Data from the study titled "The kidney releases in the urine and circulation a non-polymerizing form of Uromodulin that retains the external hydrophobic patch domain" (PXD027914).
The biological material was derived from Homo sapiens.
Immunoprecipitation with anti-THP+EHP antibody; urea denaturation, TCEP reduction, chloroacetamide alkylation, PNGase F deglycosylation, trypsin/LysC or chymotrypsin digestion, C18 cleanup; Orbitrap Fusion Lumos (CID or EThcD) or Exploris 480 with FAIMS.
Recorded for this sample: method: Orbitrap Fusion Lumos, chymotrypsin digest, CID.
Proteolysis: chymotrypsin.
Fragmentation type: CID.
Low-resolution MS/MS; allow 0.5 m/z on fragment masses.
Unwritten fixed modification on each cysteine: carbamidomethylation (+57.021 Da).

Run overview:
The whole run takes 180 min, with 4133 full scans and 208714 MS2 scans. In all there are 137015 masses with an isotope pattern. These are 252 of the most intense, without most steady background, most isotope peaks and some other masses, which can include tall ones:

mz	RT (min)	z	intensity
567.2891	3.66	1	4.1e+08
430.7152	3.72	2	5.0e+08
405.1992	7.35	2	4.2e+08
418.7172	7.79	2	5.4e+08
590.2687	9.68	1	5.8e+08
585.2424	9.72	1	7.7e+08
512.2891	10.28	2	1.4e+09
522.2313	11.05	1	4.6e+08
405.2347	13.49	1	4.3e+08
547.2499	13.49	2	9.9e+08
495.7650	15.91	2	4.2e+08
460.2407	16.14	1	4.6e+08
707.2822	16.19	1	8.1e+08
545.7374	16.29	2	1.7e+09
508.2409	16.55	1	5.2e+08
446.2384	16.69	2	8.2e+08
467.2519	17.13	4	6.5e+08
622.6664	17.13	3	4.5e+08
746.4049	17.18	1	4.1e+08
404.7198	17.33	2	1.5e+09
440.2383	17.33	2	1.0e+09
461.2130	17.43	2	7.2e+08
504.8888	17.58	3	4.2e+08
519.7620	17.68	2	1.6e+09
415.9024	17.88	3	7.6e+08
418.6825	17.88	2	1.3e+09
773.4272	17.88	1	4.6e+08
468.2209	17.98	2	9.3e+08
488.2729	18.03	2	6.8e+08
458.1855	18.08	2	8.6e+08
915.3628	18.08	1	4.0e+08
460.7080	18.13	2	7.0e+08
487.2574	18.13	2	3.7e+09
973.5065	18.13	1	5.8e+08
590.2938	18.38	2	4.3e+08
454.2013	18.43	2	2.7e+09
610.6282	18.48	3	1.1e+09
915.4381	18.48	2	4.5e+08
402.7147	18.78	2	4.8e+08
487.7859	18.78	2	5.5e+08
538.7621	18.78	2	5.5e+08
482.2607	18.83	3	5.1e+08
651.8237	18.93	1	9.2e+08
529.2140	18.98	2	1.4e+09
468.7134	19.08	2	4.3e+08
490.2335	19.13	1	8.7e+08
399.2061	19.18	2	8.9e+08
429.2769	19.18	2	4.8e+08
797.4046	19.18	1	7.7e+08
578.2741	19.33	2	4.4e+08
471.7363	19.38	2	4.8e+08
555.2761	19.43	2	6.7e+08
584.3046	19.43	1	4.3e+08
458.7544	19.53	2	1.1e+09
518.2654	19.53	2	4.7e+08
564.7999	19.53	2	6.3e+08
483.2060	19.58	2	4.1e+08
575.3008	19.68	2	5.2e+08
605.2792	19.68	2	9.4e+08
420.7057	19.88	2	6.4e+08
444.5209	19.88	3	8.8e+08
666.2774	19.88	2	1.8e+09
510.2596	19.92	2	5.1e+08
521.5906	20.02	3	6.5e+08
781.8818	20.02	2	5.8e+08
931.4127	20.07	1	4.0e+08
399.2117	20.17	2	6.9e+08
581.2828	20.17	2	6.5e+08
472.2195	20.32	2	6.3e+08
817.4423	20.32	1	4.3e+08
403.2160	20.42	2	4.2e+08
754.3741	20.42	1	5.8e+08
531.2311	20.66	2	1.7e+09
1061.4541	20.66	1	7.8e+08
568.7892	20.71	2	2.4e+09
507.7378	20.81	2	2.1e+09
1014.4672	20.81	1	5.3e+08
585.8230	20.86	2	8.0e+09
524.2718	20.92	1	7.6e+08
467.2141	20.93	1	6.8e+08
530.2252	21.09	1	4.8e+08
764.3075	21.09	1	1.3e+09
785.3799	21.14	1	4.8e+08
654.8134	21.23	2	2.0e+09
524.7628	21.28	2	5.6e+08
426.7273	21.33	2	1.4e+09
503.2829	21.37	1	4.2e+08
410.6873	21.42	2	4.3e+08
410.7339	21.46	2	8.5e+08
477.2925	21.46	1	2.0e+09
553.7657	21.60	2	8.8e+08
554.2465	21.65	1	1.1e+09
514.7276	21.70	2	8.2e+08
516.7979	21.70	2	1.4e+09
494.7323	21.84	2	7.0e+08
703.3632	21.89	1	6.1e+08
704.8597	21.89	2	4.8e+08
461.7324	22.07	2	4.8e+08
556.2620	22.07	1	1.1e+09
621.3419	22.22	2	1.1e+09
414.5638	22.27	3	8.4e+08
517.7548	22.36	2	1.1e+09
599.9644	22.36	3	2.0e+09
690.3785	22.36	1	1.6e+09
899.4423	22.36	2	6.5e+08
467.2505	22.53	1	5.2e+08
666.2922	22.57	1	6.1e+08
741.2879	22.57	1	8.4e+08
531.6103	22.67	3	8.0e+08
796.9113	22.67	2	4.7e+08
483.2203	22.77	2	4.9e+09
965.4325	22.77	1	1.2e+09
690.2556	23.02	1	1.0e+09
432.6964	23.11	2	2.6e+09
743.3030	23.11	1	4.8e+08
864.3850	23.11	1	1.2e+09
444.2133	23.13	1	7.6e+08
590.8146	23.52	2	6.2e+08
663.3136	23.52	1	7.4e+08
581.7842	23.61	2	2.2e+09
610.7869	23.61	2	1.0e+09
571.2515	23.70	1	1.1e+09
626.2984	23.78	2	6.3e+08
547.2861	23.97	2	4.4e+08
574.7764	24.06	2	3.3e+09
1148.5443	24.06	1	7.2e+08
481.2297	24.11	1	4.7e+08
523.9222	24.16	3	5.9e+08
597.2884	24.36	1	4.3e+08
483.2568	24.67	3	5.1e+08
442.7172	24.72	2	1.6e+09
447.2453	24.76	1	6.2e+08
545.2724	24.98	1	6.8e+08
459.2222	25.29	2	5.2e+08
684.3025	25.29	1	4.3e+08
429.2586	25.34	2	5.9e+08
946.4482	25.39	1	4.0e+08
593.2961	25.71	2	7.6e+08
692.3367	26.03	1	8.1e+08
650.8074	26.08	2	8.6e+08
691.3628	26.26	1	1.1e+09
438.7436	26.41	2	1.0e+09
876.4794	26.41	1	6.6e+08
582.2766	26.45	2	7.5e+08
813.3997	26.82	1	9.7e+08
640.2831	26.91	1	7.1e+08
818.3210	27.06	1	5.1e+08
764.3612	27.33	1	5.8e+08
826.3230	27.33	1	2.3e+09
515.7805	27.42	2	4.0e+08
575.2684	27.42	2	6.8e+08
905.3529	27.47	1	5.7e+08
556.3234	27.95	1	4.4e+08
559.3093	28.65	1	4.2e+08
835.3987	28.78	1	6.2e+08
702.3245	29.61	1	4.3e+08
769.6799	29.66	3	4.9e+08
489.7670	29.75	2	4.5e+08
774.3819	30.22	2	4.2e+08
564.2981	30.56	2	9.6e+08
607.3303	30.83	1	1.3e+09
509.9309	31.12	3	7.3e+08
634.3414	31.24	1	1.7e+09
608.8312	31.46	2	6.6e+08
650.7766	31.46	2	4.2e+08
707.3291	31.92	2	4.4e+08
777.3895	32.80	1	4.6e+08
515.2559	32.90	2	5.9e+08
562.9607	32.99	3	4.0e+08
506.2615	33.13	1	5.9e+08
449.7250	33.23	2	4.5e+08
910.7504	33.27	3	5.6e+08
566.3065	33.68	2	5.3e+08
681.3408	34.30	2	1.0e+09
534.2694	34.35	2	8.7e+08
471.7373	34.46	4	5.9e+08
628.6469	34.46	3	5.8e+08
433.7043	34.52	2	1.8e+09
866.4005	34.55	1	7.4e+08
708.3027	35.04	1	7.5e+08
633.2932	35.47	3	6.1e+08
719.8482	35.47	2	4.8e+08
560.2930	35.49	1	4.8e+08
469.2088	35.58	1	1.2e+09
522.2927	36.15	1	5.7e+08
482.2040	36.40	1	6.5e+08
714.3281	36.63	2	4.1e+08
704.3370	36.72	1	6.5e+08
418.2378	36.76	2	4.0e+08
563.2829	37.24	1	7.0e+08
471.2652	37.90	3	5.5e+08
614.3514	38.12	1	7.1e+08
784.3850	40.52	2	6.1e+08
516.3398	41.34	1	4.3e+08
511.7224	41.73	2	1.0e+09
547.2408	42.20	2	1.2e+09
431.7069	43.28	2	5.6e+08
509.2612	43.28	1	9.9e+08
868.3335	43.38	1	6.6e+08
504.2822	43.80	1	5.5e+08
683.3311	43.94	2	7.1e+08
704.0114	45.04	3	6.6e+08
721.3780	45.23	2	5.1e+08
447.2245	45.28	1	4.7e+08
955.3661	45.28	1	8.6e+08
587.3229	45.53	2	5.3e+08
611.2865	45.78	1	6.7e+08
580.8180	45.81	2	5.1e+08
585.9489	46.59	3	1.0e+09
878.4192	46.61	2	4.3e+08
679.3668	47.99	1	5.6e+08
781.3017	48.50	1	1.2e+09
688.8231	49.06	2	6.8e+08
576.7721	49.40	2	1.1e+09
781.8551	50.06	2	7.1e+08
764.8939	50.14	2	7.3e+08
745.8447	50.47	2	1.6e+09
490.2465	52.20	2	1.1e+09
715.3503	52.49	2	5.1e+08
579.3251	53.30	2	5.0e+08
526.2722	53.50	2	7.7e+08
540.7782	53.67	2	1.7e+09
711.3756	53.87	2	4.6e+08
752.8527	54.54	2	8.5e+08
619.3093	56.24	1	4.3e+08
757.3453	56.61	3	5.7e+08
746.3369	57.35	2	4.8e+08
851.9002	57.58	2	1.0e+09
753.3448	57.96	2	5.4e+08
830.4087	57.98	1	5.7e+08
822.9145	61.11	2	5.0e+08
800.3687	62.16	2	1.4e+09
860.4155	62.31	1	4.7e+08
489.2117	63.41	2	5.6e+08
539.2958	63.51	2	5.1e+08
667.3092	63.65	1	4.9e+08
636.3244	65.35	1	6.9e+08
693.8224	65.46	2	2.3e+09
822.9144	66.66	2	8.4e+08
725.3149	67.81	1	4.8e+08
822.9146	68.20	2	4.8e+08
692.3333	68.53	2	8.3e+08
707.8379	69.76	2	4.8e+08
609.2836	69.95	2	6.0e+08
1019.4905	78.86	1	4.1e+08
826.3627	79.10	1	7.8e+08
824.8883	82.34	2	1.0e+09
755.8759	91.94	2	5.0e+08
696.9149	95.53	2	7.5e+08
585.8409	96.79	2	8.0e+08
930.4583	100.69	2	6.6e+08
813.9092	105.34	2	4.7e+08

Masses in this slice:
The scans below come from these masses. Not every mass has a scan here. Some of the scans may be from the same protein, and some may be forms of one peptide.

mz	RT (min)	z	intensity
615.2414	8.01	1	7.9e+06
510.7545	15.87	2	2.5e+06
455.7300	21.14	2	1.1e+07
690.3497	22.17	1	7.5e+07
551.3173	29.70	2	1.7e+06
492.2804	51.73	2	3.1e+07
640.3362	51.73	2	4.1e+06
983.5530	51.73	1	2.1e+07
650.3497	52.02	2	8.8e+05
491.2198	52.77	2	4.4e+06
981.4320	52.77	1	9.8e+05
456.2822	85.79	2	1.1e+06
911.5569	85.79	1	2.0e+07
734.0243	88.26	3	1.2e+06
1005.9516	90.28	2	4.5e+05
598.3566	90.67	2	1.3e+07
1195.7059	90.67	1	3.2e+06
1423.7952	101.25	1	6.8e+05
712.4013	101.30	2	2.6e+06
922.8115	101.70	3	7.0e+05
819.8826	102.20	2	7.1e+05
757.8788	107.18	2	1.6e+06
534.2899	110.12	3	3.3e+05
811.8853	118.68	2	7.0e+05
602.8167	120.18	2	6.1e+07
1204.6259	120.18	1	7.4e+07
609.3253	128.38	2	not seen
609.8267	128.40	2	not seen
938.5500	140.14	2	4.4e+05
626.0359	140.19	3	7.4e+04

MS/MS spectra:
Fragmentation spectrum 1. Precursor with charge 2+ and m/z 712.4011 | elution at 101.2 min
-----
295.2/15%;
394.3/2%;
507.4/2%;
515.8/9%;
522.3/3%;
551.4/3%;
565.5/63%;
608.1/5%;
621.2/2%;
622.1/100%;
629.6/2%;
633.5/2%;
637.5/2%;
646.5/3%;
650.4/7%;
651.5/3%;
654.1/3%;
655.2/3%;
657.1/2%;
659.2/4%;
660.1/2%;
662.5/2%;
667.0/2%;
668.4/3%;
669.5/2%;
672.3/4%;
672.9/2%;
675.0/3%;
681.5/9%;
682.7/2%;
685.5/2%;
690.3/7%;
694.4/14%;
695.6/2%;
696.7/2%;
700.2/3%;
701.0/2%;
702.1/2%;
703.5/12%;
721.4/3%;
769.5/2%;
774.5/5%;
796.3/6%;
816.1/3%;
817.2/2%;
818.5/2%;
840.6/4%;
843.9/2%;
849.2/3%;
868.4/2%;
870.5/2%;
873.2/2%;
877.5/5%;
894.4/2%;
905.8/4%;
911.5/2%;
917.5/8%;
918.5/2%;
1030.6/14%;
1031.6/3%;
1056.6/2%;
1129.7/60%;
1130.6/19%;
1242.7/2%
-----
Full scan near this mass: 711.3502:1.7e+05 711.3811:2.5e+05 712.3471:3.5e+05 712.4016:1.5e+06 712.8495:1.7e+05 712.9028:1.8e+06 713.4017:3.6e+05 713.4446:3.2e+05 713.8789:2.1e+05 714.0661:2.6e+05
Match: (-17.03)-QQKPGQAPVLVIY (0.99)
Protein: Immunoglobulin lambda variable 3-25 (IGLV3-25, P01717) (or a close relative)
Fragment annotation: 295.2 y(2); 394.3 y(3); 507.4 y(4); 774.5 y(7); 1056.6 y(10); 522.3 b(5); 650.4 b(6); 721.4 b(7); 917.5 b(9); 1030.6 b(10); 515.8 b(10)^2; 1129.7 b(11); 565.5 b(11)^2; 622.1 b(12)^2; 633.5 b(6)-NH3; 651.5 b(6) 13C; 918.5 b(9) 13C; 1031.6 b(10) 13C; 1130.6 b(11) 13C

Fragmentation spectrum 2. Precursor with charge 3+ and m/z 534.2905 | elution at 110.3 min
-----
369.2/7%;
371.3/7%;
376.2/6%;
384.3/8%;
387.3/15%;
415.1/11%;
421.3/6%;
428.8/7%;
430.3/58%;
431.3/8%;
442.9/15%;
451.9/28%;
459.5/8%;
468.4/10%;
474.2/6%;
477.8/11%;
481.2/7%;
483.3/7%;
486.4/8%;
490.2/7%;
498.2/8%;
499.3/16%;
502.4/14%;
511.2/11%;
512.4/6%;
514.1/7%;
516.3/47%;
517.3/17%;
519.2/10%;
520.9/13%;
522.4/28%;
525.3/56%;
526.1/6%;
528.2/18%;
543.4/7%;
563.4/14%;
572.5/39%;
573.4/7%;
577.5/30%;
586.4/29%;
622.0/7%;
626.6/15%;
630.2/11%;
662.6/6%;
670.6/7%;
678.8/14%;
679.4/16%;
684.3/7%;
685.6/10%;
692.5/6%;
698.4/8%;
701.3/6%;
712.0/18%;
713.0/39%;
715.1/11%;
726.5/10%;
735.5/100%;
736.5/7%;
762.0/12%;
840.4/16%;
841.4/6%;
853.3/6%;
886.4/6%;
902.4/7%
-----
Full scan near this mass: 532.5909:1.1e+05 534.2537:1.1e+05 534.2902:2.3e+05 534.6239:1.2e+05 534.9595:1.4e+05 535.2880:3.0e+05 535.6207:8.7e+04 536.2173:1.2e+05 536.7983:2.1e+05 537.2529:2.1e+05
Match: GDAVREIDDSIGKIL (0.99)
Protein: N-acetylgalactosamine-6-sulfatase (GALNS, P34059)
Fragment annotation: 430.3 y(4); 543.4 y(5); 715.1 y(13)^2; 499.3 b(5); 371.3 b(7)^2; 428.8 b(8)^2; 486.4 b(9)^2; 586.4 b(11)^2; 678.8 b(13)^2; 735.5 b(14)^2; 525.3 y(5)-H2O; 520.9 b(10)-H2O^2; 577.5 b(11)-H2O^2; 726.5 b(14)-H2O^2; 630.2 y(6) or y(11)^2; 431.3 y(4) 13C; 526.1 y(5)-H2O 13C

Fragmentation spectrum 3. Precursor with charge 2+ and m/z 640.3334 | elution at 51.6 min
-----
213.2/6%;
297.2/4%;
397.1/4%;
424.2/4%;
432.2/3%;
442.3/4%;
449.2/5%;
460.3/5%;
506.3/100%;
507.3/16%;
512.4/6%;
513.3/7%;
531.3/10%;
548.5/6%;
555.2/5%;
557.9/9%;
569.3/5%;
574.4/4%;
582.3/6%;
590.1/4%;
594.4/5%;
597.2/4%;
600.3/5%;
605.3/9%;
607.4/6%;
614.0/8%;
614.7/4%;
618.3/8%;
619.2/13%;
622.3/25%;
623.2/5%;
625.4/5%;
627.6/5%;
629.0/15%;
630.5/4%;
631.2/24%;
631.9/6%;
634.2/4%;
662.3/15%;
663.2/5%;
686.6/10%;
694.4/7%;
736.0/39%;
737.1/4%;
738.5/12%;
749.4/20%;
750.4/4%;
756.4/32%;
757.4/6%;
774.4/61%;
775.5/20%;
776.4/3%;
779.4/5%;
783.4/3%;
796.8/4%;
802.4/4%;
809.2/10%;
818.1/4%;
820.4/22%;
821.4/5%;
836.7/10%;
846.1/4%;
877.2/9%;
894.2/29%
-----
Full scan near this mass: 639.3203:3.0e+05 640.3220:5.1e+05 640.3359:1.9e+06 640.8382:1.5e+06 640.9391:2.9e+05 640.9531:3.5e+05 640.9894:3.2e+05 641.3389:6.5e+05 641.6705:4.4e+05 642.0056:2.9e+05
Match: TASSLASGVPSRF (0.99)
Fragment annotation: 506.3 y(4); 605.3 y(5); 662.3 y(6); 749.4 y(7); 820.4 y(8); 460.3 b(5); 531.3 b(6); 618.3 b(7); 774.4 b(9); 557.9 b(12)^2; 802.4 y(8)-H2O; 442.3 b(5)-H2O; 513.3 b(6)-H2O; 600.3 b(7)-H2O; 756.4 b(9)-H2O; 432.2 a(5); 631.2 precursor-H2O^2; 507.3 y(4) 13C; 663.2 y(6) 13C; 750.4 y(7) 13C; 757.4 b(9)-H2O 13C; 775.5 b(9) 13C; 821.4 y(8) 13C

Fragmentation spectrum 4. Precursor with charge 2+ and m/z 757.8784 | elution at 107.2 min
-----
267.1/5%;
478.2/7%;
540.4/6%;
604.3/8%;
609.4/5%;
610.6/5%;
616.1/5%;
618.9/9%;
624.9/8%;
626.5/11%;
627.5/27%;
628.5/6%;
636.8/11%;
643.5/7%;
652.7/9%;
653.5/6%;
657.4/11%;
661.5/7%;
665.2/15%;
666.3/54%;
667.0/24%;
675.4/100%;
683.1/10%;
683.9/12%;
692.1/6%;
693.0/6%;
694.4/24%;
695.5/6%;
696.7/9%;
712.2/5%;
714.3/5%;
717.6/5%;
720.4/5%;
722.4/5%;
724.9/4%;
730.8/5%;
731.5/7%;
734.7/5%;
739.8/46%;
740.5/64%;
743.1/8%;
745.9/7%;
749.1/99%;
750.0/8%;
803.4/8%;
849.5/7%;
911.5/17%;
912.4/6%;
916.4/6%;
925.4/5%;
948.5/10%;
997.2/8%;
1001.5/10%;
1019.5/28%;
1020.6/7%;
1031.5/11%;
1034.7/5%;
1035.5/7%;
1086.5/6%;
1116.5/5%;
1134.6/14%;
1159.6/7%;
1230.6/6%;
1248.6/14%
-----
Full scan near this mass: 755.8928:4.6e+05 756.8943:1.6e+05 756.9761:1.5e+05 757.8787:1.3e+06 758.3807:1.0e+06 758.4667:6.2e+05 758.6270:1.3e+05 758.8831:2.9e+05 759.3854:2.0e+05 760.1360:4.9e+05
Match: ELLQDLHVADNTF (0.99)
Protein: N-acetylgalactosamine-6-sulfatase (GALNS, P34059)
Fragment annotation: 267.1 y(2); 666.3 y(6); 803.4 y(7); 916.4 y(8); 1031.5 y(9); 1159.6 y(10); 636.8 y(11)^2; 849.5 b(7); 948.5 b(8); 1019.5 b(9); 1134.6 b(10); 1248.6 b(11); 675.4 b(12)^2; 478.2 y(4)-H2O; 694.4 b(6)-H2O; 1001.5 b(9)-H2O; 1116.5 b(10)-H2O; 1230.6 b(11)-H2O; 749.1 precursor-H2O^2; 1020.6 b(9) 13C

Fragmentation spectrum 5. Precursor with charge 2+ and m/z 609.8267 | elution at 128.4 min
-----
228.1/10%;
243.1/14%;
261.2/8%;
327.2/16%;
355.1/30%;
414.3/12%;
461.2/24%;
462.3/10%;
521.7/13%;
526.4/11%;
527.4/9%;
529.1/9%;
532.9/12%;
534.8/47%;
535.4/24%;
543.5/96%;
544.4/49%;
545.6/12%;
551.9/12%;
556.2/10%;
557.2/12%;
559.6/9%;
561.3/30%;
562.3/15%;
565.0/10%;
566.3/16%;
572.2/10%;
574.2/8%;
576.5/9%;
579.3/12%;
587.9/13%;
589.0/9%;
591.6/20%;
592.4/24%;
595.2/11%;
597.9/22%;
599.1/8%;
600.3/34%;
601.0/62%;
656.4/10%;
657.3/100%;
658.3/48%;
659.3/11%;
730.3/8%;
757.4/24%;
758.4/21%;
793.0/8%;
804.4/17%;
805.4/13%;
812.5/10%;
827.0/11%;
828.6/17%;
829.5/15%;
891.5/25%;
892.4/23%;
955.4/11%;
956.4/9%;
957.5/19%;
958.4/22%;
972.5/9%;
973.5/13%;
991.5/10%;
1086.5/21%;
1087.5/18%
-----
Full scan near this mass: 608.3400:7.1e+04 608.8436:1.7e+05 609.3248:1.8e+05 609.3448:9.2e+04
Match: NIVSFPVAEEL selected as M+1 (0.99)
Protein: Twisted gastrulation protein homolog 1 (TWSG1, Q9GZX9)
Fragment annotation: 261.2 y(2); 461.2 y(4); 657.3 y(6); 804.4 y(7); 891.5 y(8); 228.1 b(2); 327.2 b(3); 414.3 b(4); 561.3 b(5); 757.4 b(7); 957.5 b(9); 1086.5 b(10); 243.1 y(2)-H2O; 972.5 y(9)-H2O; 600.3 precursor-H2O^2; 462.3 y(4) 13C; 562.3 b(5) 13C; 1087.5 b(10) 13C

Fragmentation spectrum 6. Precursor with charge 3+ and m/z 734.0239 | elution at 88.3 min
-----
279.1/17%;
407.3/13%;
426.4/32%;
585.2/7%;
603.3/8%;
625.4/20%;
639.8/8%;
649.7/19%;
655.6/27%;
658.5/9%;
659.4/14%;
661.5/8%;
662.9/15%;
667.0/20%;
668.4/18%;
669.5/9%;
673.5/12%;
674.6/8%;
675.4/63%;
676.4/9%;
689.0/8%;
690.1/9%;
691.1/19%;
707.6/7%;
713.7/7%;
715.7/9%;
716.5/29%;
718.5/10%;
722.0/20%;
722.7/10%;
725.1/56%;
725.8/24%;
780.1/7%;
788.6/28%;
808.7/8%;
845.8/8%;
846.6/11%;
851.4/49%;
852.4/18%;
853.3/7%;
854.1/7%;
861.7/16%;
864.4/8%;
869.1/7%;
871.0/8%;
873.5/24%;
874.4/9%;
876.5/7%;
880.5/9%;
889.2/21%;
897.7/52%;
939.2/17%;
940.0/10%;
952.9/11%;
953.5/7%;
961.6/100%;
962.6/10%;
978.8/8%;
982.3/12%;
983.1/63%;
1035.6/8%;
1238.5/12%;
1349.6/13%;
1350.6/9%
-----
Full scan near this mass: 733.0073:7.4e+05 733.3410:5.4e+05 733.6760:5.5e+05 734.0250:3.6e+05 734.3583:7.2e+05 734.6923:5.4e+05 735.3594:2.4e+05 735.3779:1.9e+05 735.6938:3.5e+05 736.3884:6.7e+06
Match: VHIEVLDENDNAPEFAKPY (0.90)
Protein: Cadherin-5 (CDH5, P33151)
Fragment annotation: 279.1 y(2); 407.3 y(3); 625.4 y(5); 851.4 y(7); 426.4 y(7)^2; 982.3 y(17)^2; 639.8 b(11)^2; 1349.6 b(12); 675.4 b(12)^2; 788.6 b(14)^2; 897.7 b(16)^2; 961.6 b(17)^2; 689.0 y(12)-H2O^2; 861.7 y(15)^2 or b(15)^2; 852.4 y(7) 13C; 1350.6 b(12) 13C

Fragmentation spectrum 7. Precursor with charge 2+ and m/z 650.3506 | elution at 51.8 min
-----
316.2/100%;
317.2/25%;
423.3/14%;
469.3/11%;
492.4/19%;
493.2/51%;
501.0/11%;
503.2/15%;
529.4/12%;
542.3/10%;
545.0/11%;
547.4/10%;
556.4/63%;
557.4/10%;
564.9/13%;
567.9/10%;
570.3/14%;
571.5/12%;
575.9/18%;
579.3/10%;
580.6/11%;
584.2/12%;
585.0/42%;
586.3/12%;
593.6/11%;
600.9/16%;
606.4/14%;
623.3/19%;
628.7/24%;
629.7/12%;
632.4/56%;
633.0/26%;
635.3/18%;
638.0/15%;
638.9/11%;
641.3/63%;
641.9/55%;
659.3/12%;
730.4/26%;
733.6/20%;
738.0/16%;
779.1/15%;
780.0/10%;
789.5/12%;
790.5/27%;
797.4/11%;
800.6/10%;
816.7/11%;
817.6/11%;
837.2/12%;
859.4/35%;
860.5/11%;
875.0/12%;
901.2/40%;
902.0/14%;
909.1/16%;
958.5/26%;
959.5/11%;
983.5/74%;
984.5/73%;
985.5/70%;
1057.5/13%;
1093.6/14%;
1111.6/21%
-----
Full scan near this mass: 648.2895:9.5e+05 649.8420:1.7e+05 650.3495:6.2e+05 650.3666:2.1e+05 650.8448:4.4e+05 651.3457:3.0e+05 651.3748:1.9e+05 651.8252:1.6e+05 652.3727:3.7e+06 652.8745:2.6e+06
Match: EIVVEARDAQGL (0.99)
Protein: Cadherin-5 (CDH5, P33151)
Fragment annotation: 317.2 y(3); 503.2 y(5); 659.3 y(6); 730.4 y(7); 859.4 y(8); 958.5 y(9); 1057.5 y(10); 529.4 y(10)^2; 570.3 b(5); 797.4 b(7); 983.5 b(9); 1111.6 b(10); 556.4 b(10)^2; 585.0 b(11)^2; 423.3 b(4)-H2O; 623.3 b(6)-H2O; 1093.6 b(10)-H2O; 542.3 a(5); 860.5 y(8) 13C; 959.5 y(9) 13C

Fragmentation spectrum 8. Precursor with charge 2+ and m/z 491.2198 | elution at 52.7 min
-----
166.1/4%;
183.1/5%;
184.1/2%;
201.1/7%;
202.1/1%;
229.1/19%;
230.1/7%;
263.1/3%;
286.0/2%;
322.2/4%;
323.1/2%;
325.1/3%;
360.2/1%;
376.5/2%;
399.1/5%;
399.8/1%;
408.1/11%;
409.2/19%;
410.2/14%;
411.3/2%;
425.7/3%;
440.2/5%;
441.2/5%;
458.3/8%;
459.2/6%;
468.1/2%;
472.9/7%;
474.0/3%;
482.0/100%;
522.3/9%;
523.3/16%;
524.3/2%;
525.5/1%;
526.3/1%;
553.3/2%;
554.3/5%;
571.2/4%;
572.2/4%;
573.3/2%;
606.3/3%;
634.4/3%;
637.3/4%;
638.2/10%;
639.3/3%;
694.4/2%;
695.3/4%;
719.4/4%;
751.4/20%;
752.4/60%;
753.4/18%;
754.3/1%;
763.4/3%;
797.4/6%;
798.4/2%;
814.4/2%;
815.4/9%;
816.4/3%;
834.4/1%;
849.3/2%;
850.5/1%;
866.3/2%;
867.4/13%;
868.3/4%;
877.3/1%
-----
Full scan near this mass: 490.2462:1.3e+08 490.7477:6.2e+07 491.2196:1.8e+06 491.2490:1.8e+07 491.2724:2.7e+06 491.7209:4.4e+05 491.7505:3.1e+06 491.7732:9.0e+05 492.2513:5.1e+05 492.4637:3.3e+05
Match: DINDNFPF (0.99)
Protein: Cadherin-5 (CDH5, P33151)
Fragment annotation: 166.1 y(1); 263.1 y(2); 410.2 y(3); 229.1 b(2); 458.3 b(4); 572.2 b(5); 719.4 b(6); 816.4 b(7); 325.1 b(3)-H2O; 440.2 b(4)-H2O; 441.2 b(4)-NH3; 554.3 b(5)-H2O; 201.1 a(2); 482.0 precursor-H2O^2; 411.3 y(3) 13C; 573.3 b(5) 13C

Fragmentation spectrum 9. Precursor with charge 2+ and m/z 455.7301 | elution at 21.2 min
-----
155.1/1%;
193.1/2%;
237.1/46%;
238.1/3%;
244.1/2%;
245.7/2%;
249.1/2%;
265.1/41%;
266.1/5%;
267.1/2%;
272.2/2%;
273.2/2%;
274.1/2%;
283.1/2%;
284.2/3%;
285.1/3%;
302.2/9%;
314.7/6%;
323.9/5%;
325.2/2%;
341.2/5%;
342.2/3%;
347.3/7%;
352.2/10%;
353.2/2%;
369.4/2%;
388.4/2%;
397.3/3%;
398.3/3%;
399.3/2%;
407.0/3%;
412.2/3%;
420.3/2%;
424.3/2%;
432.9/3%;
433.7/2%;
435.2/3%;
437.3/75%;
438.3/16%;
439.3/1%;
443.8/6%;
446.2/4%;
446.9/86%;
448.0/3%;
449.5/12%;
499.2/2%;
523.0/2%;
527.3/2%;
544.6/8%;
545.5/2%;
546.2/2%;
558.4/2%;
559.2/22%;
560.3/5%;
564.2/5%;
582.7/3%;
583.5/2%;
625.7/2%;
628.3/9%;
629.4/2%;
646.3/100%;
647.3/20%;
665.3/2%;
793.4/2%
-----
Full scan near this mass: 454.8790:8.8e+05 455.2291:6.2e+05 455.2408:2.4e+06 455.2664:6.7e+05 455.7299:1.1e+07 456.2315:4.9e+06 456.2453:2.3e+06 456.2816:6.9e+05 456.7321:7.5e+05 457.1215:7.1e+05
Match: TYSPDTKV (0.99)
Protein: Lysosomal alpha-glucosidase (GAA, P10253)
Fragment annotation: 347.3 y(3); 559.2 y(5); 646.3 y(6); 265.1 b(2); 352.2 b(3); 564.2 b(5); 793.4 b(7); 628.3 y(6)-H2O; 237.1 a(2); 446.9 precursor-H2O^2; 353.2 b(3) 13C; 560.3 y(5) 13C; 647.3 y(6) 13C

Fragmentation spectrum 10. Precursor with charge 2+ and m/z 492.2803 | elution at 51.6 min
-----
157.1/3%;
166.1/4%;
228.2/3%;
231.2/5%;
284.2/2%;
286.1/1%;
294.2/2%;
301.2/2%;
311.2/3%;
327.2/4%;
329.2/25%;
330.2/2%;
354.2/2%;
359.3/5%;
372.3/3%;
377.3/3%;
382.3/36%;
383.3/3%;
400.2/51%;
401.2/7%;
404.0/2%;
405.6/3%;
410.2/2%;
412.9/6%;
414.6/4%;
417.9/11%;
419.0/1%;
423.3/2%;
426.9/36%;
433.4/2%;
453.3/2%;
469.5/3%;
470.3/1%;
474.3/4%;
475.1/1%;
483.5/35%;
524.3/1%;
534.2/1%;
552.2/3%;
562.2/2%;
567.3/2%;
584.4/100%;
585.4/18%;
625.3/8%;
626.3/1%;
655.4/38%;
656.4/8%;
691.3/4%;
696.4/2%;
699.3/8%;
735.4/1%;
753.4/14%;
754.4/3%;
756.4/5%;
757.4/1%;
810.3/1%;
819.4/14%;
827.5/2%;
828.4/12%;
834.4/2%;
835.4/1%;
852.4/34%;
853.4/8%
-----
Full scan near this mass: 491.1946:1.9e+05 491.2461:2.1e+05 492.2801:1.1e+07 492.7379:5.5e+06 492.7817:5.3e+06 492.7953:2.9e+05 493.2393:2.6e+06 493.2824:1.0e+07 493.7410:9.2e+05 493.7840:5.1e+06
Match: GVATAPQQVL (0.99)
Protein: Lysosomal alpha-glucosidase (GAA, P10253)
Fragment annotation: 231.2 y(2); 359.3 y(3); 584.4 y(5); 655.4 y(6); 756.4 y(7); 827.5 y(8); 157.1 b(2); 228.2 b(3); 329.2 b(4); 400.2 b(5); 625.3 b(7); 753.4 b(8); 852.4 b(9); 311.2 b(4)-H2O; 382.3 b(5)-H2O; 834.4 b(9)-H2O; 372.3 a(5); 483.5 precursor-H2O^2; 383.3 b(5)-H2O 13C; 401.2 b(5) 13C; 585.4 y(5) 13C; 626.3 b(7) 13C; 656.4 y(6) 13C; 754.4 b(8) 13C; 757.4 y(7) 13C; 853.4 b(9) 13C

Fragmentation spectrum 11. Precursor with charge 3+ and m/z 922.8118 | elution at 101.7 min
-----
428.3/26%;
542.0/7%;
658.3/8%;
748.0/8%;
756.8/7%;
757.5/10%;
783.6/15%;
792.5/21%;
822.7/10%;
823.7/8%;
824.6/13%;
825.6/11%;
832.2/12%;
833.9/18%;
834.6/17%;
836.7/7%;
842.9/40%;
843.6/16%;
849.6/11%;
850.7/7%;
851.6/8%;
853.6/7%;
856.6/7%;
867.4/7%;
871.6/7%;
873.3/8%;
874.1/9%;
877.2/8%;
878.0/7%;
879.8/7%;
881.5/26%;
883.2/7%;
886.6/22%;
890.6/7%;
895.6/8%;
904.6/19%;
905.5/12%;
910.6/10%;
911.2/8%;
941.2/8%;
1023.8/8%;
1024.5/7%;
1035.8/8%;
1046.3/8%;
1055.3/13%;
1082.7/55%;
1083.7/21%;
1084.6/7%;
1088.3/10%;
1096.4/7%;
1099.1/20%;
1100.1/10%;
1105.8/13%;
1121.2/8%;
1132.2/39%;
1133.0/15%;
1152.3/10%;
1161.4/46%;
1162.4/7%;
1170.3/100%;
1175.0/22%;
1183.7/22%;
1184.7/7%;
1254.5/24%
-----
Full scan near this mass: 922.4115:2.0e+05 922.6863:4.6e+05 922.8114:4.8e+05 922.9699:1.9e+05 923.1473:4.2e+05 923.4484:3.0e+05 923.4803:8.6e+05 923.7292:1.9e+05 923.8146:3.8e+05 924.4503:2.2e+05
Match: DQKQLQSGKALADWKQKHEESQAL (0.60); else other (0.40)
Protein: Myosin-15 (MYH15, Q9Y2K3), if the peptide is right
Fragment annotation: 849.6 b(15)^2; 1046.3 b(18)^2; 1175.0 b(20)^2; 658.3 y(6)-H2O; 867.4 b(8)-H2O; 904.6 b(16)-H2O^2

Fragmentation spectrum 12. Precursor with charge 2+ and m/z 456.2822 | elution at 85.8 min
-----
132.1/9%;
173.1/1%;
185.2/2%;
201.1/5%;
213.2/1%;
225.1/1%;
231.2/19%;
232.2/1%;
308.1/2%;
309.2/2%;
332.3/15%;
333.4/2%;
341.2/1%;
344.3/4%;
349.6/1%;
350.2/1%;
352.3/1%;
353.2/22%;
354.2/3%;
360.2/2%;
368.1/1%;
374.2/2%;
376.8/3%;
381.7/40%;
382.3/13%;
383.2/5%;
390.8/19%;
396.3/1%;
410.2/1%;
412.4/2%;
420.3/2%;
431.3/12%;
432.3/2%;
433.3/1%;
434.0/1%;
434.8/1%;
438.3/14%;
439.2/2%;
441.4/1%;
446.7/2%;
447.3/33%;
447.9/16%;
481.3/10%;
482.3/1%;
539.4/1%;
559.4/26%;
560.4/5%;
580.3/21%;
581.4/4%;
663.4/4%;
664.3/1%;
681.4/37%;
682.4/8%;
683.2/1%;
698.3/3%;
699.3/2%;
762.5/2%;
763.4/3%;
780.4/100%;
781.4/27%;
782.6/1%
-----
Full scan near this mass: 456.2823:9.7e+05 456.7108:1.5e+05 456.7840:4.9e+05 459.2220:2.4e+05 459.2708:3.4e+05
Match: (-17.03)-QLQKVTVL (0.99)
Protein: Lysosomal alpha-glucosidase (GAA, P10253)
Fragment annotation: 132.1 y(1); 231.2 y(2); 332.3 y(3); 431.3 y(4); 559.4 y(5); 344.3 y(6)^2; 353.2 b(3); 481.3 b(4); 580.3 b(5); 681.4 b(6); 780.4 b(7); 390.8 b(7)^2; 663.4 b(6)-H2O; 762.5 b(7)-H2O; 763.4 b(7)-NH3; 381.7 b(7)-H2O^2; 447.3 precursor-H2O^2; 354.2 b(3) 13C; 432.3 y(4) 13C; 482.3 b(4) 13C; 560.4 y(5) 13C; 581.4 b(5) 13C; 682.4 b(6) 13C; 781.4 b(7) 13C

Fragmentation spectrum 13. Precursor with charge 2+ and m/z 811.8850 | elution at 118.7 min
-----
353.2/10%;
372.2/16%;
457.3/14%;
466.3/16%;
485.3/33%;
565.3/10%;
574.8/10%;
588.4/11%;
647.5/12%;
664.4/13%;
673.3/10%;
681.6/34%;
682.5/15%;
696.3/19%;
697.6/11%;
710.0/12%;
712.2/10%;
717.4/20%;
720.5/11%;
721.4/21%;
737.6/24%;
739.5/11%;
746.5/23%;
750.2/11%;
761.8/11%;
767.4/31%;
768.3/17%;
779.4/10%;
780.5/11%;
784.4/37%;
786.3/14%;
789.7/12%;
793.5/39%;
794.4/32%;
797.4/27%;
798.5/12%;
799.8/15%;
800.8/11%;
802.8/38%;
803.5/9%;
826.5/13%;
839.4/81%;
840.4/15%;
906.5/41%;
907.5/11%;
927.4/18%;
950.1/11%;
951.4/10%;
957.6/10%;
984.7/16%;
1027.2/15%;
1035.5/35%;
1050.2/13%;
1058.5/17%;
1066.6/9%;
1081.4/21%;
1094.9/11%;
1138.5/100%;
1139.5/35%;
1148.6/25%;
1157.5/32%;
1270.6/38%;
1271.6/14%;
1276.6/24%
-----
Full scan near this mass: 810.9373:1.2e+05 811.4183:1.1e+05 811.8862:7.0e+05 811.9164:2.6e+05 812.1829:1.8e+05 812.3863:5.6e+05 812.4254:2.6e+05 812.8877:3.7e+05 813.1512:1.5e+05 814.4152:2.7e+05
Match: IEEIPDETMVIGNY (0.99)
Protein: Transmembrane emp24 domain-containing protein 9 (TMED9, Q9BVK6) (or a close relative)
Fragment annotation: 353.2 y(3); 466.3 y(4); 565.3 y(5); 696.3 y(6); 797.4 y(7); 1138.5 y(10); 372.2 b(3); 485.3 b(4); 826.5 b(7); 927.4 b(8); 1058.5 b(9); 1157.5 b(10); 1270.6 b(11); 779.4 y(7)-H2O; 457.3 a(4); 802.8 precursor-H2O^2; 798.5 y(7) 13C; 1139.5 y(10) 13C; 1271.6 b(11) 13C

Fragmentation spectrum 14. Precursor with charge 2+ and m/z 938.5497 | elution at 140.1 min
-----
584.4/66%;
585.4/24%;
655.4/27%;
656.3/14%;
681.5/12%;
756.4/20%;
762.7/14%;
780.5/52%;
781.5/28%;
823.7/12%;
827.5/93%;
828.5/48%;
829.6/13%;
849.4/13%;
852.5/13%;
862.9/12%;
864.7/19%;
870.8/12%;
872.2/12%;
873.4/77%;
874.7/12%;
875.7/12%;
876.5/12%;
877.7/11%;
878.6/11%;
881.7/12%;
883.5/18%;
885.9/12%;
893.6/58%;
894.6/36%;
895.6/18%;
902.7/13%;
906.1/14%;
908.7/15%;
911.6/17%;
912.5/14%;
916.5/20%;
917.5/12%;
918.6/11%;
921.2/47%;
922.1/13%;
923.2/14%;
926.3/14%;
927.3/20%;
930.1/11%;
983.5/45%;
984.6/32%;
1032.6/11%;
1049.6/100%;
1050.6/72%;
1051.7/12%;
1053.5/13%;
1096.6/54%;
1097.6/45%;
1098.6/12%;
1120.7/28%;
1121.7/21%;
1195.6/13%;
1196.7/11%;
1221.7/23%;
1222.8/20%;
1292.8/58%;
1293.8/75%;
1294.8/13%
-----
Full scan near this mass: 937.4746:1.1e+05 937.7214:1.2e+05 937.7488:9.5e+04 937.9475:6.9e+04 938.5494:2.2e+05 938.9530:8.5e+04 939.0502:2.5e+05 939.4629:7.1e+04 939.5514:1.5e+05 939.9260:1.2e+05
Compared with scan 12, the neutral mass is about 964.54 Da heavier. Recurring here: scan 12's b(6) and b(7). Shifted by that mass: scan 12's y(1) to 1096.6 (y(11) here), y(2) to 1195.6 (y(12) here).
Match: (-17.03)-QLQKVTVLGVATAPQQVL (0.99)
Protein: Lysosomal alpha-glucosidase (GAA, P10253)
Fragment annotation: 584.4 y(5); 655.4 y(6); 756.4 y(7); 827.5 y(8); 983.5 y(10); 1096.6 y(11); 1195.6 y(12); 762.7 y(15)^2; 681.5 b(6); 780.5 b(7); 893.6 b(8); 1049.6 b(10); 1120.7 b(11); 1221.7 b(12); 1292.8 b(13); 1032.6 b(10)-NH3; 585.4 y(5) 13C; 656.3 y(6) 13C; 781.5 b(7) 13C; 828.5 y(8) 13C; 894.6 b(8) 13C; 984.6 y(10) 13C; 1050.6 b(10) 13C; 1097.6 y(11) 13C; 1121.7 b(11) 13C; 1196.7 y(12) 13C; 1222.8 b(12) 13C

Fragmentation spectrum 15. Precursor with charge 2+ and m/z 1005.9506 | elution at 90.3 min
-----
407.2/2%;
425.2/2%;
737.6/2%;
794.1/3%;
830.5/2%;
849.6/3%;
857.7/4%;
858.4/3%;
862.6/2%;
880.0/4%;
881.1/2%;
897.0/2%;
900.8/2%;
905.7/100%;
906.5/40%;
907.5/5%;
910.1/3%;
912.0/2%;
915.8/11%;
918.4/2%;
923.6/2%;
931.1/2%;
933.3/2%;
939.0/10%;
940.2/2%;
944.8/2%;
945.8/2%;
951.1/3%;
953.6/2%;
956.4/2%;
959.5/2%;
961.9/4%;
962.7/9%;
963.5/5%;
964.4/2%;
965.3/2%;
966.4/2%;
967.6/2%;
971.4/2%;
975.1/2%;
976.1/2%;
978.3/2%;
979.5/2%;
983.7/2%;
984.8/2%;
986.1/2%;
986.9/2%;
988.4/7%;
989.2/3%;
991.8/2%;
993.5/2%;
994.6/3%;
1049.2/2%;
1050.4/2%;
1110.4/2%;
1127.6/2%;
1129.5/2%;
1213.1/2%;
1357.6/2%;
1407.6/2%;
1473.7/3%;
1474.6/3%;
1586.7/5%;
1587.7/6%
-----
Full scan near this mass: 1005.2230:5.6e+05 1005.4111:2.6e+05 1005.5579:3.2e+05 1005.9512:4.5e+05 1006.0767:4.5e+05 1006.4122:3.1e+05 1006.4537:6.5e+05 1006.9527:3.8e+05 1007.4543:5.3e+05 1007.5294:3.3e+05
Match: EFVDITATN(+0.98)HTNEIQDY (0.30); else SSYSRNHTYNTYIGQGY (0.20); else EFVDITATNHTN(+0.98)EIQDY (0.20); else other (0.30)
Protein: Glutaredoxin-1 (GLRX, P35754), if the peptide is right
Fragment annotation (best match): 425.2 y(3); 1473.7 b(13); 1586.7 b(14); 915.8 b(16)^2; 1474.6 b(13) 13C

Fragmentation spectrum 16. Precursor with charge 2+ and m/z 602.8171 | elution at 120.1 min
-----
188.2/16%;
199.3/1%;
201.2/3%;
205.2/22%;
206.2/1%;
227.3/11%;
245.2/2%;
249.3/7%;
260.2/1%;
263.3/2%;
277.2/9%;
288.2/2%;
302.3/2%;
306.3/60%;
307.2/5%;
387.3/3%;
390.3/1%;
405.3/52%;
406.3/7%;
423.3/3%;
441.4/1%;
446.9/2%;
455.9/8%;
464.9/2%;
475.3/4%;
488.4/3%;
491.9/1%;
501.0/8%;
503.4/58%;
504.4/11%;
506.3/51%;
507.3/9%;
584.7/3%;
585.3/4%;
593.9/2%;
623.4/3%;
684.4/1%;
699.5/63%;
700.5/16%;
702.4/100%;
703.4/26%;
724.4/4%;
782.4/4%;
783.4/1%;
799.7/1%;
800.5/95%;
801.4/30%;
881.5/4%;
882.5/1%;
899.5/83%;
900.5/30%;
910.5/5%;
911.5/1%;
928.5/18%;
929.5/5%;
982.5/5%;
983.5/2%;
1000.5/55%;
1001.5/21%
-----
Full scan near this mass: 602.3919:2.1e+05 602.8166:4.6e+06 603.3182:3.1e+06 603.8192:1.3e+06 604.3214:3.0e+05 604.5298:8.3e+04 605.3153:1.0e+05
Match: YLPEPVTVTW (0.99)
Fragment annotation: 205.2 y(1); 306.3 y(2); 405.3 y(3); 506.3 y(4); 702.4 y(6); 928.5 y(8); 277.2 b(2); 503.4 b(4); 699.5 b(6); 800.5 b(7); 899.5 b(8); 1000.5 b(9); 188.2 y(1)-NH3; 387.3 y(3)-H2O; 488.4 y(4)-H2O; 910.5 y(8)-H2O; 782.4 b(7)-H2O; 881.5 b(8)-H2O; 982.5 b(9)-H2O; 249.3 a(2); 475.3 a(4); 593.9 precursor-H2O^2; 406.3 y(3) 13C; 504.4 b(4) 13C; 507.3 y(4) 13C; 700.5 b(6) 13C; 703.4 y(6) 13C; 783.4 b(7)-H2O 13C; 801.4 b(7) 13C; 882.5 b(8)-H2O 13C; 900.5 b(8) 13C; 911.5 y(8)-H2O 13C; 929.5 y(8) 13C; 983.5 b(9)-H2O 13C; 1001.5 b(9) 13C

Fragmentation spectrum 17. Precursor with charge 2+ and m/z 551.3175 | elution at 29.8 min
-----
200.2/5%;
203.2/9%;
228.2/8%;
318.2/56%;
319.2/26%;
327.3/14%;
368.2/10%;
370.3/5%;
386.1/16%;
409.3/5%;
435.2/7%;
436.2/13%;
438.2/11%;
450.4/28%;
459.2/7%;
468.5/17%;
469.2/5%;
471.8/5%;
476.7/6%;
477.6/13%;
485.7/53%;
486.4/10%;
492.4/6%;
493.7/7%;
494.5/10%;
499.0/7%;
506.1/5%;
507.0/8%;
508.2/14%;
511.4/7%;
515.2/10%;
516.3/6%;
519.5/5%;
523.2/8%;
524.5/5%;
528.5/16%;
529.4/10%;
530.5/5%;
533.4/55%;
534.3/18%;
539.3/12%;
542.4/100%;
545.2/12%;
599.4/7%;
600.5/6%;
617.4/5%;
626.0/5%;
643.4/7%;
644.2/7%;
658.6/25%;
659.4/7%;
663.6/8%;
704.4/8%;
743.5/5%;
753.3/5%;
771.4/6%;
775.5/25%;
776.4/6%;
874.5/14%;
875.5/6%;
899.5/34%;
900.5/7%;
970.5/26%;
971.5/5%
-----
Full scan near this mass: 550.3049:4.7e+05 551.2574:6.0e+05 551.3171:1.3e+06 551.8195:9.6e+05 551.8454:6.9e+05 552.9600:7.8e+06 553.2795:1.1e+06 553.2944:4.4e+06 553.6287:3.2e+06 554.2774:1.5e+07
Match: NLVASGGTAKAL (0.98)
Protein: Bifunctional purine biosynthesis protein ATIC (ATIC, P31939)
Fragment annotation: 203.2 y(2); 617.4 y(7); 704.4 y(8); 775.5 y(9); 874.5 y(10); 494.5 y(11)^2; 228.2 b(2); 327.3 b(3); 771.4 b(9); 899.5 b(10); 450.4 b(10)^2; 970.5 b(11); 486.4 y(5)-NH3; 200.2 a(2); 370.3 a(4); 743.5 a(9); 485.7 b(11)^2 or y(11)-H2O^2; 776.4 y(9) 13C; 875.5 y(10) 13C; 900.5 b(10) 13C; 971.5 b(11) 13C

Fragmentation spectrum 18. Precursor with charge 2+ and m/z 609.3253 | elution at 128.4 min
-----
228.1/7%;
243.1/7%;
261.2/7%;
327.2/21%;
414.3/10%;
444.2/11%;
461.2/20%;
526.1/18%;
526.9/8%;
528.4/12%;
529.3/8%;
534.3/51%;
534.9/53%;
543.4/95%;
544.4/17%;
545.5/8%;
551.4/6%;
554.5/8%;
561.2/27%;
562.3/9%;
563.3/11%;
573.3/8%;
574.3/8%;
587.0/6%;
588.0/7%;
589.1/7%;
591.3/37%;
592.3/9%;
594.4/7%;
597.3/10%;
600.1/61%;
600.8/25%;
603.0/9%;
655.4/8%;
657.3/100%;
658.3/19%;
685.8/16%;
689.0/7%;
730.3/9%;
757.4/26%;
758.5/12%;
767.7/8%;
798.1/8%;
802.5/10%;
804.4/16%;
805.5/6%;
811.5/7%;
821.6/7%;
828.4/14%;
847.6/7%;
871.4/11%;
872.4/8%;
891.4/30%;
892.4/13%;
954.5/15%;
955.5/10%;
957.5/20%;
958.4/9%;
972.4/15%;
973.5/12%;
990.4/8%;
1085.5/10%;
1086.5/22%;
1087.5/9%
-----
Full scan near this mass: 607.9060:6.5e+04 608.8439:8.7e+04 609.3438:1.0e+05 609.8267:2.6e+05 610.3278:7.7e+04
Match: NIVSFPVAEEL (0.99)
Protein: Twisted gastrulation protein homolog 1 (TWSG1, Q9GZX9)
Fragment annotation: 261.2 y(2); 461.2 y(4); 657.3 y(6); 804.4 y(7); 891.4 y(8); 990.4 y(9); 228.1 b(2); 327.2 b(3); 414.3 b(4); 561.2 b(5); 757.4 b(7); 828.4 b(8); 957.5 b(9); 1086.5 b(10); 243.1 y(2)-H2O; 972.4 y(9)-H2O; 1085.5 y(10)-H2O; 811.5 b(8)-NH3; 600.1 precursor-H2O^2; 562.3 b(5) 13C; 758.5 b(7) 13C; 805.5 y(7) 13C; 892.4 y(8) 13C; 958.4 b(9) 13C; 973.5 y(9)-H2O 13C; 1087.5 b(10) 13C

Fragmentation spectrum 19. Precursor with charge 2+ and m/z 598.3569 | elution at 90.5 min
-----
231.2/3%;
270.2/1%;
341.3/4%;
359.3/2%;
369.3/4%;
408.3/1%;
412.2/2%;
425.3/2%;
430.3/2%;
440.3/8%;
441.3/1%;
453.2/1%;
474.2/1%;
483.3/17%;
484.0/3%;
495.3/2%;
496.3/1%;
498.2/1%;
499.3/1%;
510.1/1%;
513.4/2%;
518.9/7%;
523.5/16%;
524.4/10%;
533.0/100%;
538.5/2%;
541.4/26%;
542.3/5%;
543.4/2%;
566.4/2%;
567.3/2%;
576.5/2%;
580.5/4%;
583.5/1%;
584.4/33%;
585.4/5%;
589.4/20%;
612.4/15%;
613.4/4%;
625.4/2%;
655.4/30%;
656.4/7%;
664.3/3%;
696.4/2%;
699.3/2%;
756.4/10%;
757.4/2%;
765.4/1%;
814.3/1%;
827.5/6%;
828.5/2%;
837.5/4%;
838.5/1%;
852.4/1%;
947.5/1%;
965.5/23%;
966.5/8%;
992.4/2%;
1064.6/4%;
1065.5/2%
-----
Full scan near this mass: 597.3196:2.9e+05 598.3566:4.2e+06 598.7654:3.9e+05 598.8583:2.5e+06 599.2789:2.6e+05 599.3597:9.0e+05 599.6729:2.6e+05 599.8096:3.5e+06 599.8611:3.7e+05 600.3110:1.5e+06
Against scan 10, the neutral mass is about 212.15 Da heavier. Recurring here: that scan's y(2), y(3), y(5), y(6), y(7) and y(8). Shifted by that mass: scan 10's b(2) to 369.3 (b(4) here), b(3) to 440.3 (b(5) here), b(4) to 541.4 (b(6) here), b(5) to 612.4 (b(7) here), b(7) to 837.5 (b(9) here).
Match: VLGVATAPQQVL (0.99)
Protein: Lysosomal alpha-glucosidase (GAA, P10253)
Fragment annotation: 231.2 y(2); 359.3 y(3); 584.4 y(5); 655.4 y(6); 756.4 y(7); 827.5 y(8); 369.3 b(4); 440.3 b(5); 541.4 b(6); 612.4 b(7); 837.5 b(9); 965.5 b(10); 1064.6 b(11); 567.3 y(5)-NH3; 513.4 a(6); 589.4 precursor-H2O^2; 441.3 b(5) 13C; 542.3 b(6) 13C; 585.4 y(5) 13C; 613.4 b(7) 13C; 656.4 y(6) 13C; 757.4 y(7) 13C; 828.5 y(8) 13C; 838.5 b(9) 13C; 1065.5 b(11) 13C

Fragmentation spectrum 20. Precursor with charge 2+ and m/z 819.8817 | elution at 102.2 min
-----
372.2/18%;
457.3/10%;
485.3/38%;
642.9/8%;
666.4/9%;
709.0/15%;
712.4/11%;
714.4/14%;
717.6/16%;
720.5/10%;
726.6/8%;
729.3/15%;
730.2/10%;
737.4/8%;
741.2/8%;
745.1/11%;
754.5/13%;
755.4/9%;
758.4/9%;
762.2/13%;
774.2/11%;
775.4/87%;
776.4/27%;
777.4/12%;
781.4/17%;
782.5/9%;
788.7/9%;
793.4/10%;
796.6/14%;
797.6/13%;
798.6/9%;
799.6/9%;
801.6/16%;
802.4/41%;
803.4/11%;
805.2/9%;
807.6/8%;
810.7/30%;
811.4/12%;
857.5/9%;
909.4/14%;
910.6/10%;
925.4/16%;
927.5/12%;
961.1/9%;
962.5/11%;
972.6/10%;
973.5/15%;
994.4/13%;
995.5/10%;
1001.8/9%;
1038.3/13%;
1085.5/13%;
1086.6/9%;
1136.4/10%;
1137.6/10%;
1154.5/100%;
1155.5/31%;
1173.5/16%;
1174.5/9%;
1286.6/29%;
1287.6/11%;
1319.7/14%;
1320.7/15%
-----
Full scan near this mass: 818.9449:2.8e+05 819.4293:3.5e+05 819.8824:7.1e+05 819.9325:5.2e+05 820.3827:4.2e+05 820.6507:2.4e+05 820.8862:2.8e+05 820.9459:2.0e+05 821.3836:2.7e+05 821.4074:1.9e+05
Relative to scan 13, this peptide measures about 15.99 Da heavier. Shared peaks include scan 13's b(3), b(4) and b(8). Shifted by that mass: that scan's b(10) to 1173.5, b(11) to 1286.6, y(6) to 712.4, y(10) to 1154.5.
Match: IEEIPDETM(+15.99)VIGNY (0.90)
Protein: Transmembrane emp24 domain-containing protein 9 (TMED9, Q9BVK6) (or a close relative)
Fragment annotation: 712.4 y(6); 1154.5 y(10); 372.2 b(3); 485.3 b(4); 927.5 b(8); 1173.5 b(10); 1286.6 b(11); 1136.4 y(10)-H2O; 909.4 b(8)-H2O; 457.3 a(4); 810.7 precursor-H2O^2; 910.6 b(8)-H2O 13C; 1155.5 y(10) 13C; 1174.5 b(10) 13C; 1287.6 b(11) 13C

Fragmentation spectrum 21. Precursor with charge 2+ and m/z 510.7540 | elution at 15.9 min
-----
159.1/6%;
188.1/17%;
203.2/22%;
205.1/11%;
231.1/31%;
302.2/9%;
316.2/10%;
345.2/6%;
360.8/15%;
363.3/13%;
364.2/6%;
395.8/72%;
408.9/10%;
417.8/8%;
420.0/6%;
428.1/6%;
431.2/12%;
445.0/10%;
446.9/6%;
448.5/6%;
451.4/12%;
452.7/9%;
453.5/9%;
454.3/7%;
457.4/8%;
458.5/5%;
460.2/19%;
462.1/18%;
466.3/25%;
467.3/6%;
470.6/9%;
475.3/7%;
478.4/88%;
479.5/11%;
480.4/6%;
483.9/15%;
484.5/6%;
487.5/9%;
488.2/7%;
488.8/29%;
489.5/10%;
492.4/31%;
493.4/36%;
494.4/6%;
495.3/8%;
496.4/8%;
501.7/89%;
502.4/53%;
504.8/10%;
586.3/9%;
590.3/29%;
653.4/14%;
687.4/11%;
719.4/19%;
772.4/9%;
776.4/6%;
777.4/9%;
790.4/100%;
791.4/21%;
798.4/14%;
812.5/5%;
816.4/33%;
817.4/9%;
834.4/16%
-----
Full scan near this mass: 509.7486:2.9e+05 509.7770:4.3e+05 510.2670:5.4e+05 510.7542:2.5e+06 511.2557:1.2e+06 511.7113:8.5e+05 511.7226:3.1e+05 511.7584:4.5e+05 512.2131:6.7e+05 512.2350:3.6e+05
Match: TEAEKKEW (0.99)
Protein: Bifunctional purine biosynthesis protein ATIC (ATIC, P31939)
Fragment annotation: 205.1 y(1); 462.1 y(3); 590.3 y(4); 719.4 y(5); 790.4 y(6); 395.8 y(6)^2; 231.1 b(2); 302.2 b(3); 431.2 b(4); 687.4 b(6); 816.4 b(7); 408.9 b(7)^2; 772.4 y(6)-H2O; 798.4 b(7)-H2O; 203.2 a(2); 501.7 precursor-H2O^2; 159.1 W immonium; 791.4 y(6) 13C; 817.4 b(7) 13C

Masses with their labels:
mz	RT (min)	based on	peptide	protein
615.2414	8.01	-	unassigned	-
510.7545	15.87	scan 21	TEAEKKEW	ATIC
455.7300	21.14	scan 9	TYSPDTKV	GAA
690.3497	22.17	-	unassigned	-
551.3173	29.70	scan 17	NLVASGGTAKAL	ATIC
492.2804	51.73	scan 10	GVATAPQQVL	GAA
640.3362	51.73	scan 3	TASSLASGVPSRF	-
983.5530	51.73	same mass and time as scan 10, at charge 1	GVATAPQQVL	GAA
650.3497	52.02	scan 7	EIVVEARDAQGL	CDH5
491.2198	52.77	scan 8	DINDNFPF	CDH5
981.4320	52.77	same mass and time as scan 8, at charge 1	DINDNFPF	CDH5
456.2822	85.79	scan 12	(-17.03)-QLQKVTVL	GAA
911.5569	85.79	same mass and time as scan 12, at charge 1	(-17.03)-QLQKVTVL	GAA
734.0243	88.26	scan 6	VHIEVLDENDNAPEFAKPY	CDH5
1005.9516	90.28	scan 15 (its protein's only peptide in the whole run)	EFVDITATN(+0.98)HTNEIQDY (only a guess)	GLRX, if the peptide is right (rests on one peptide)
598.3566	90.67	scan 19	VLGVATAPQQVL	GAA
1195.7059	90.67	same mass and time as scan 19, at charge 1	VLGVATAPQQVL	GAA
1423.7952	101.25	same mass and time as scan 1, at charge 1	(-17.03)-QQKPGQAPVLVIY	IGLV3-25 (or a close relative)
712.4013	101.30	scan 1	(-17.03)-QQKPGQAPVLVIY	IGLV3-25 (or a close relative)
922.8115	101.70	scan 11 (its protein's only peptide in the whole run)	DQKQLQSGKALADWKQKHEESQAL (uncertain)	MYH15, if the peptide is right (rests on one peptide)
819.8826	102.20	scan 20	IEEIPDETM(+15.99)VIGNY	TMED9 (or a close relative)
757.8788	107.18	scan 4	ELLQDLHVADNTF	GALNS
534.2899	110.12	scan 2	GDAVREIDDSIGKIL	GALNS
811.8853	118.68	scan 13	IEEIPDETMVIGNY	TMED9 (or a close relative)
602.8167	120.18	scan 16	YLPEPVTVTW	-
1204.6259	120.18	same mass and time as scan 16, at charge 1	YLPEPVTVTW	-
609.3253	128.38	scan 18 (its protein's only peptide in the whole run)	NIVSFPVAEEL	TWSG1 (rests on one peptide)
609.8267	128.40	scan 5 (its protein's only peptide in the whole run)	NIVSFPVAEEL selected as M+1	TWSG1 (rests on one peptide)
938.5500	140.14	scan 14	(-17.03)-QLQKVTVLGVATAPQQVL	GAA
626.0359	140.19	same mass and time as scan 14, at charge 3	(-17.03)-QLQKVTVLGVATAPQQVL	GAA

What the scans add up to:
- Scans 2 and 4: 2 peptides of N-acetylgalactosamine-6-sulfatase (GALNS, P34059). These scans cover residues 255-282 of its 522 residues.
- Scans 6, 7 and 8: 3 peptides of Cadherin-5 (CDH5, P33151). These scans cover residues 224-235, 250-257 and 465-483 of its 784 residues.
- Scans 9, 10, 12, 14 and 19: 5 peptides of Lysosomal alpha-glucosidase (GAA, P10253). These scans cover residues 900-917 and 927-934 of its 952 residues.
- Scans 17 and 21: 2 peptides of Bifunctional purine biosynthesis protein ATIC (ATIC, P31939). These scans cover residues 30-41 and 520-527 of its 592 residues.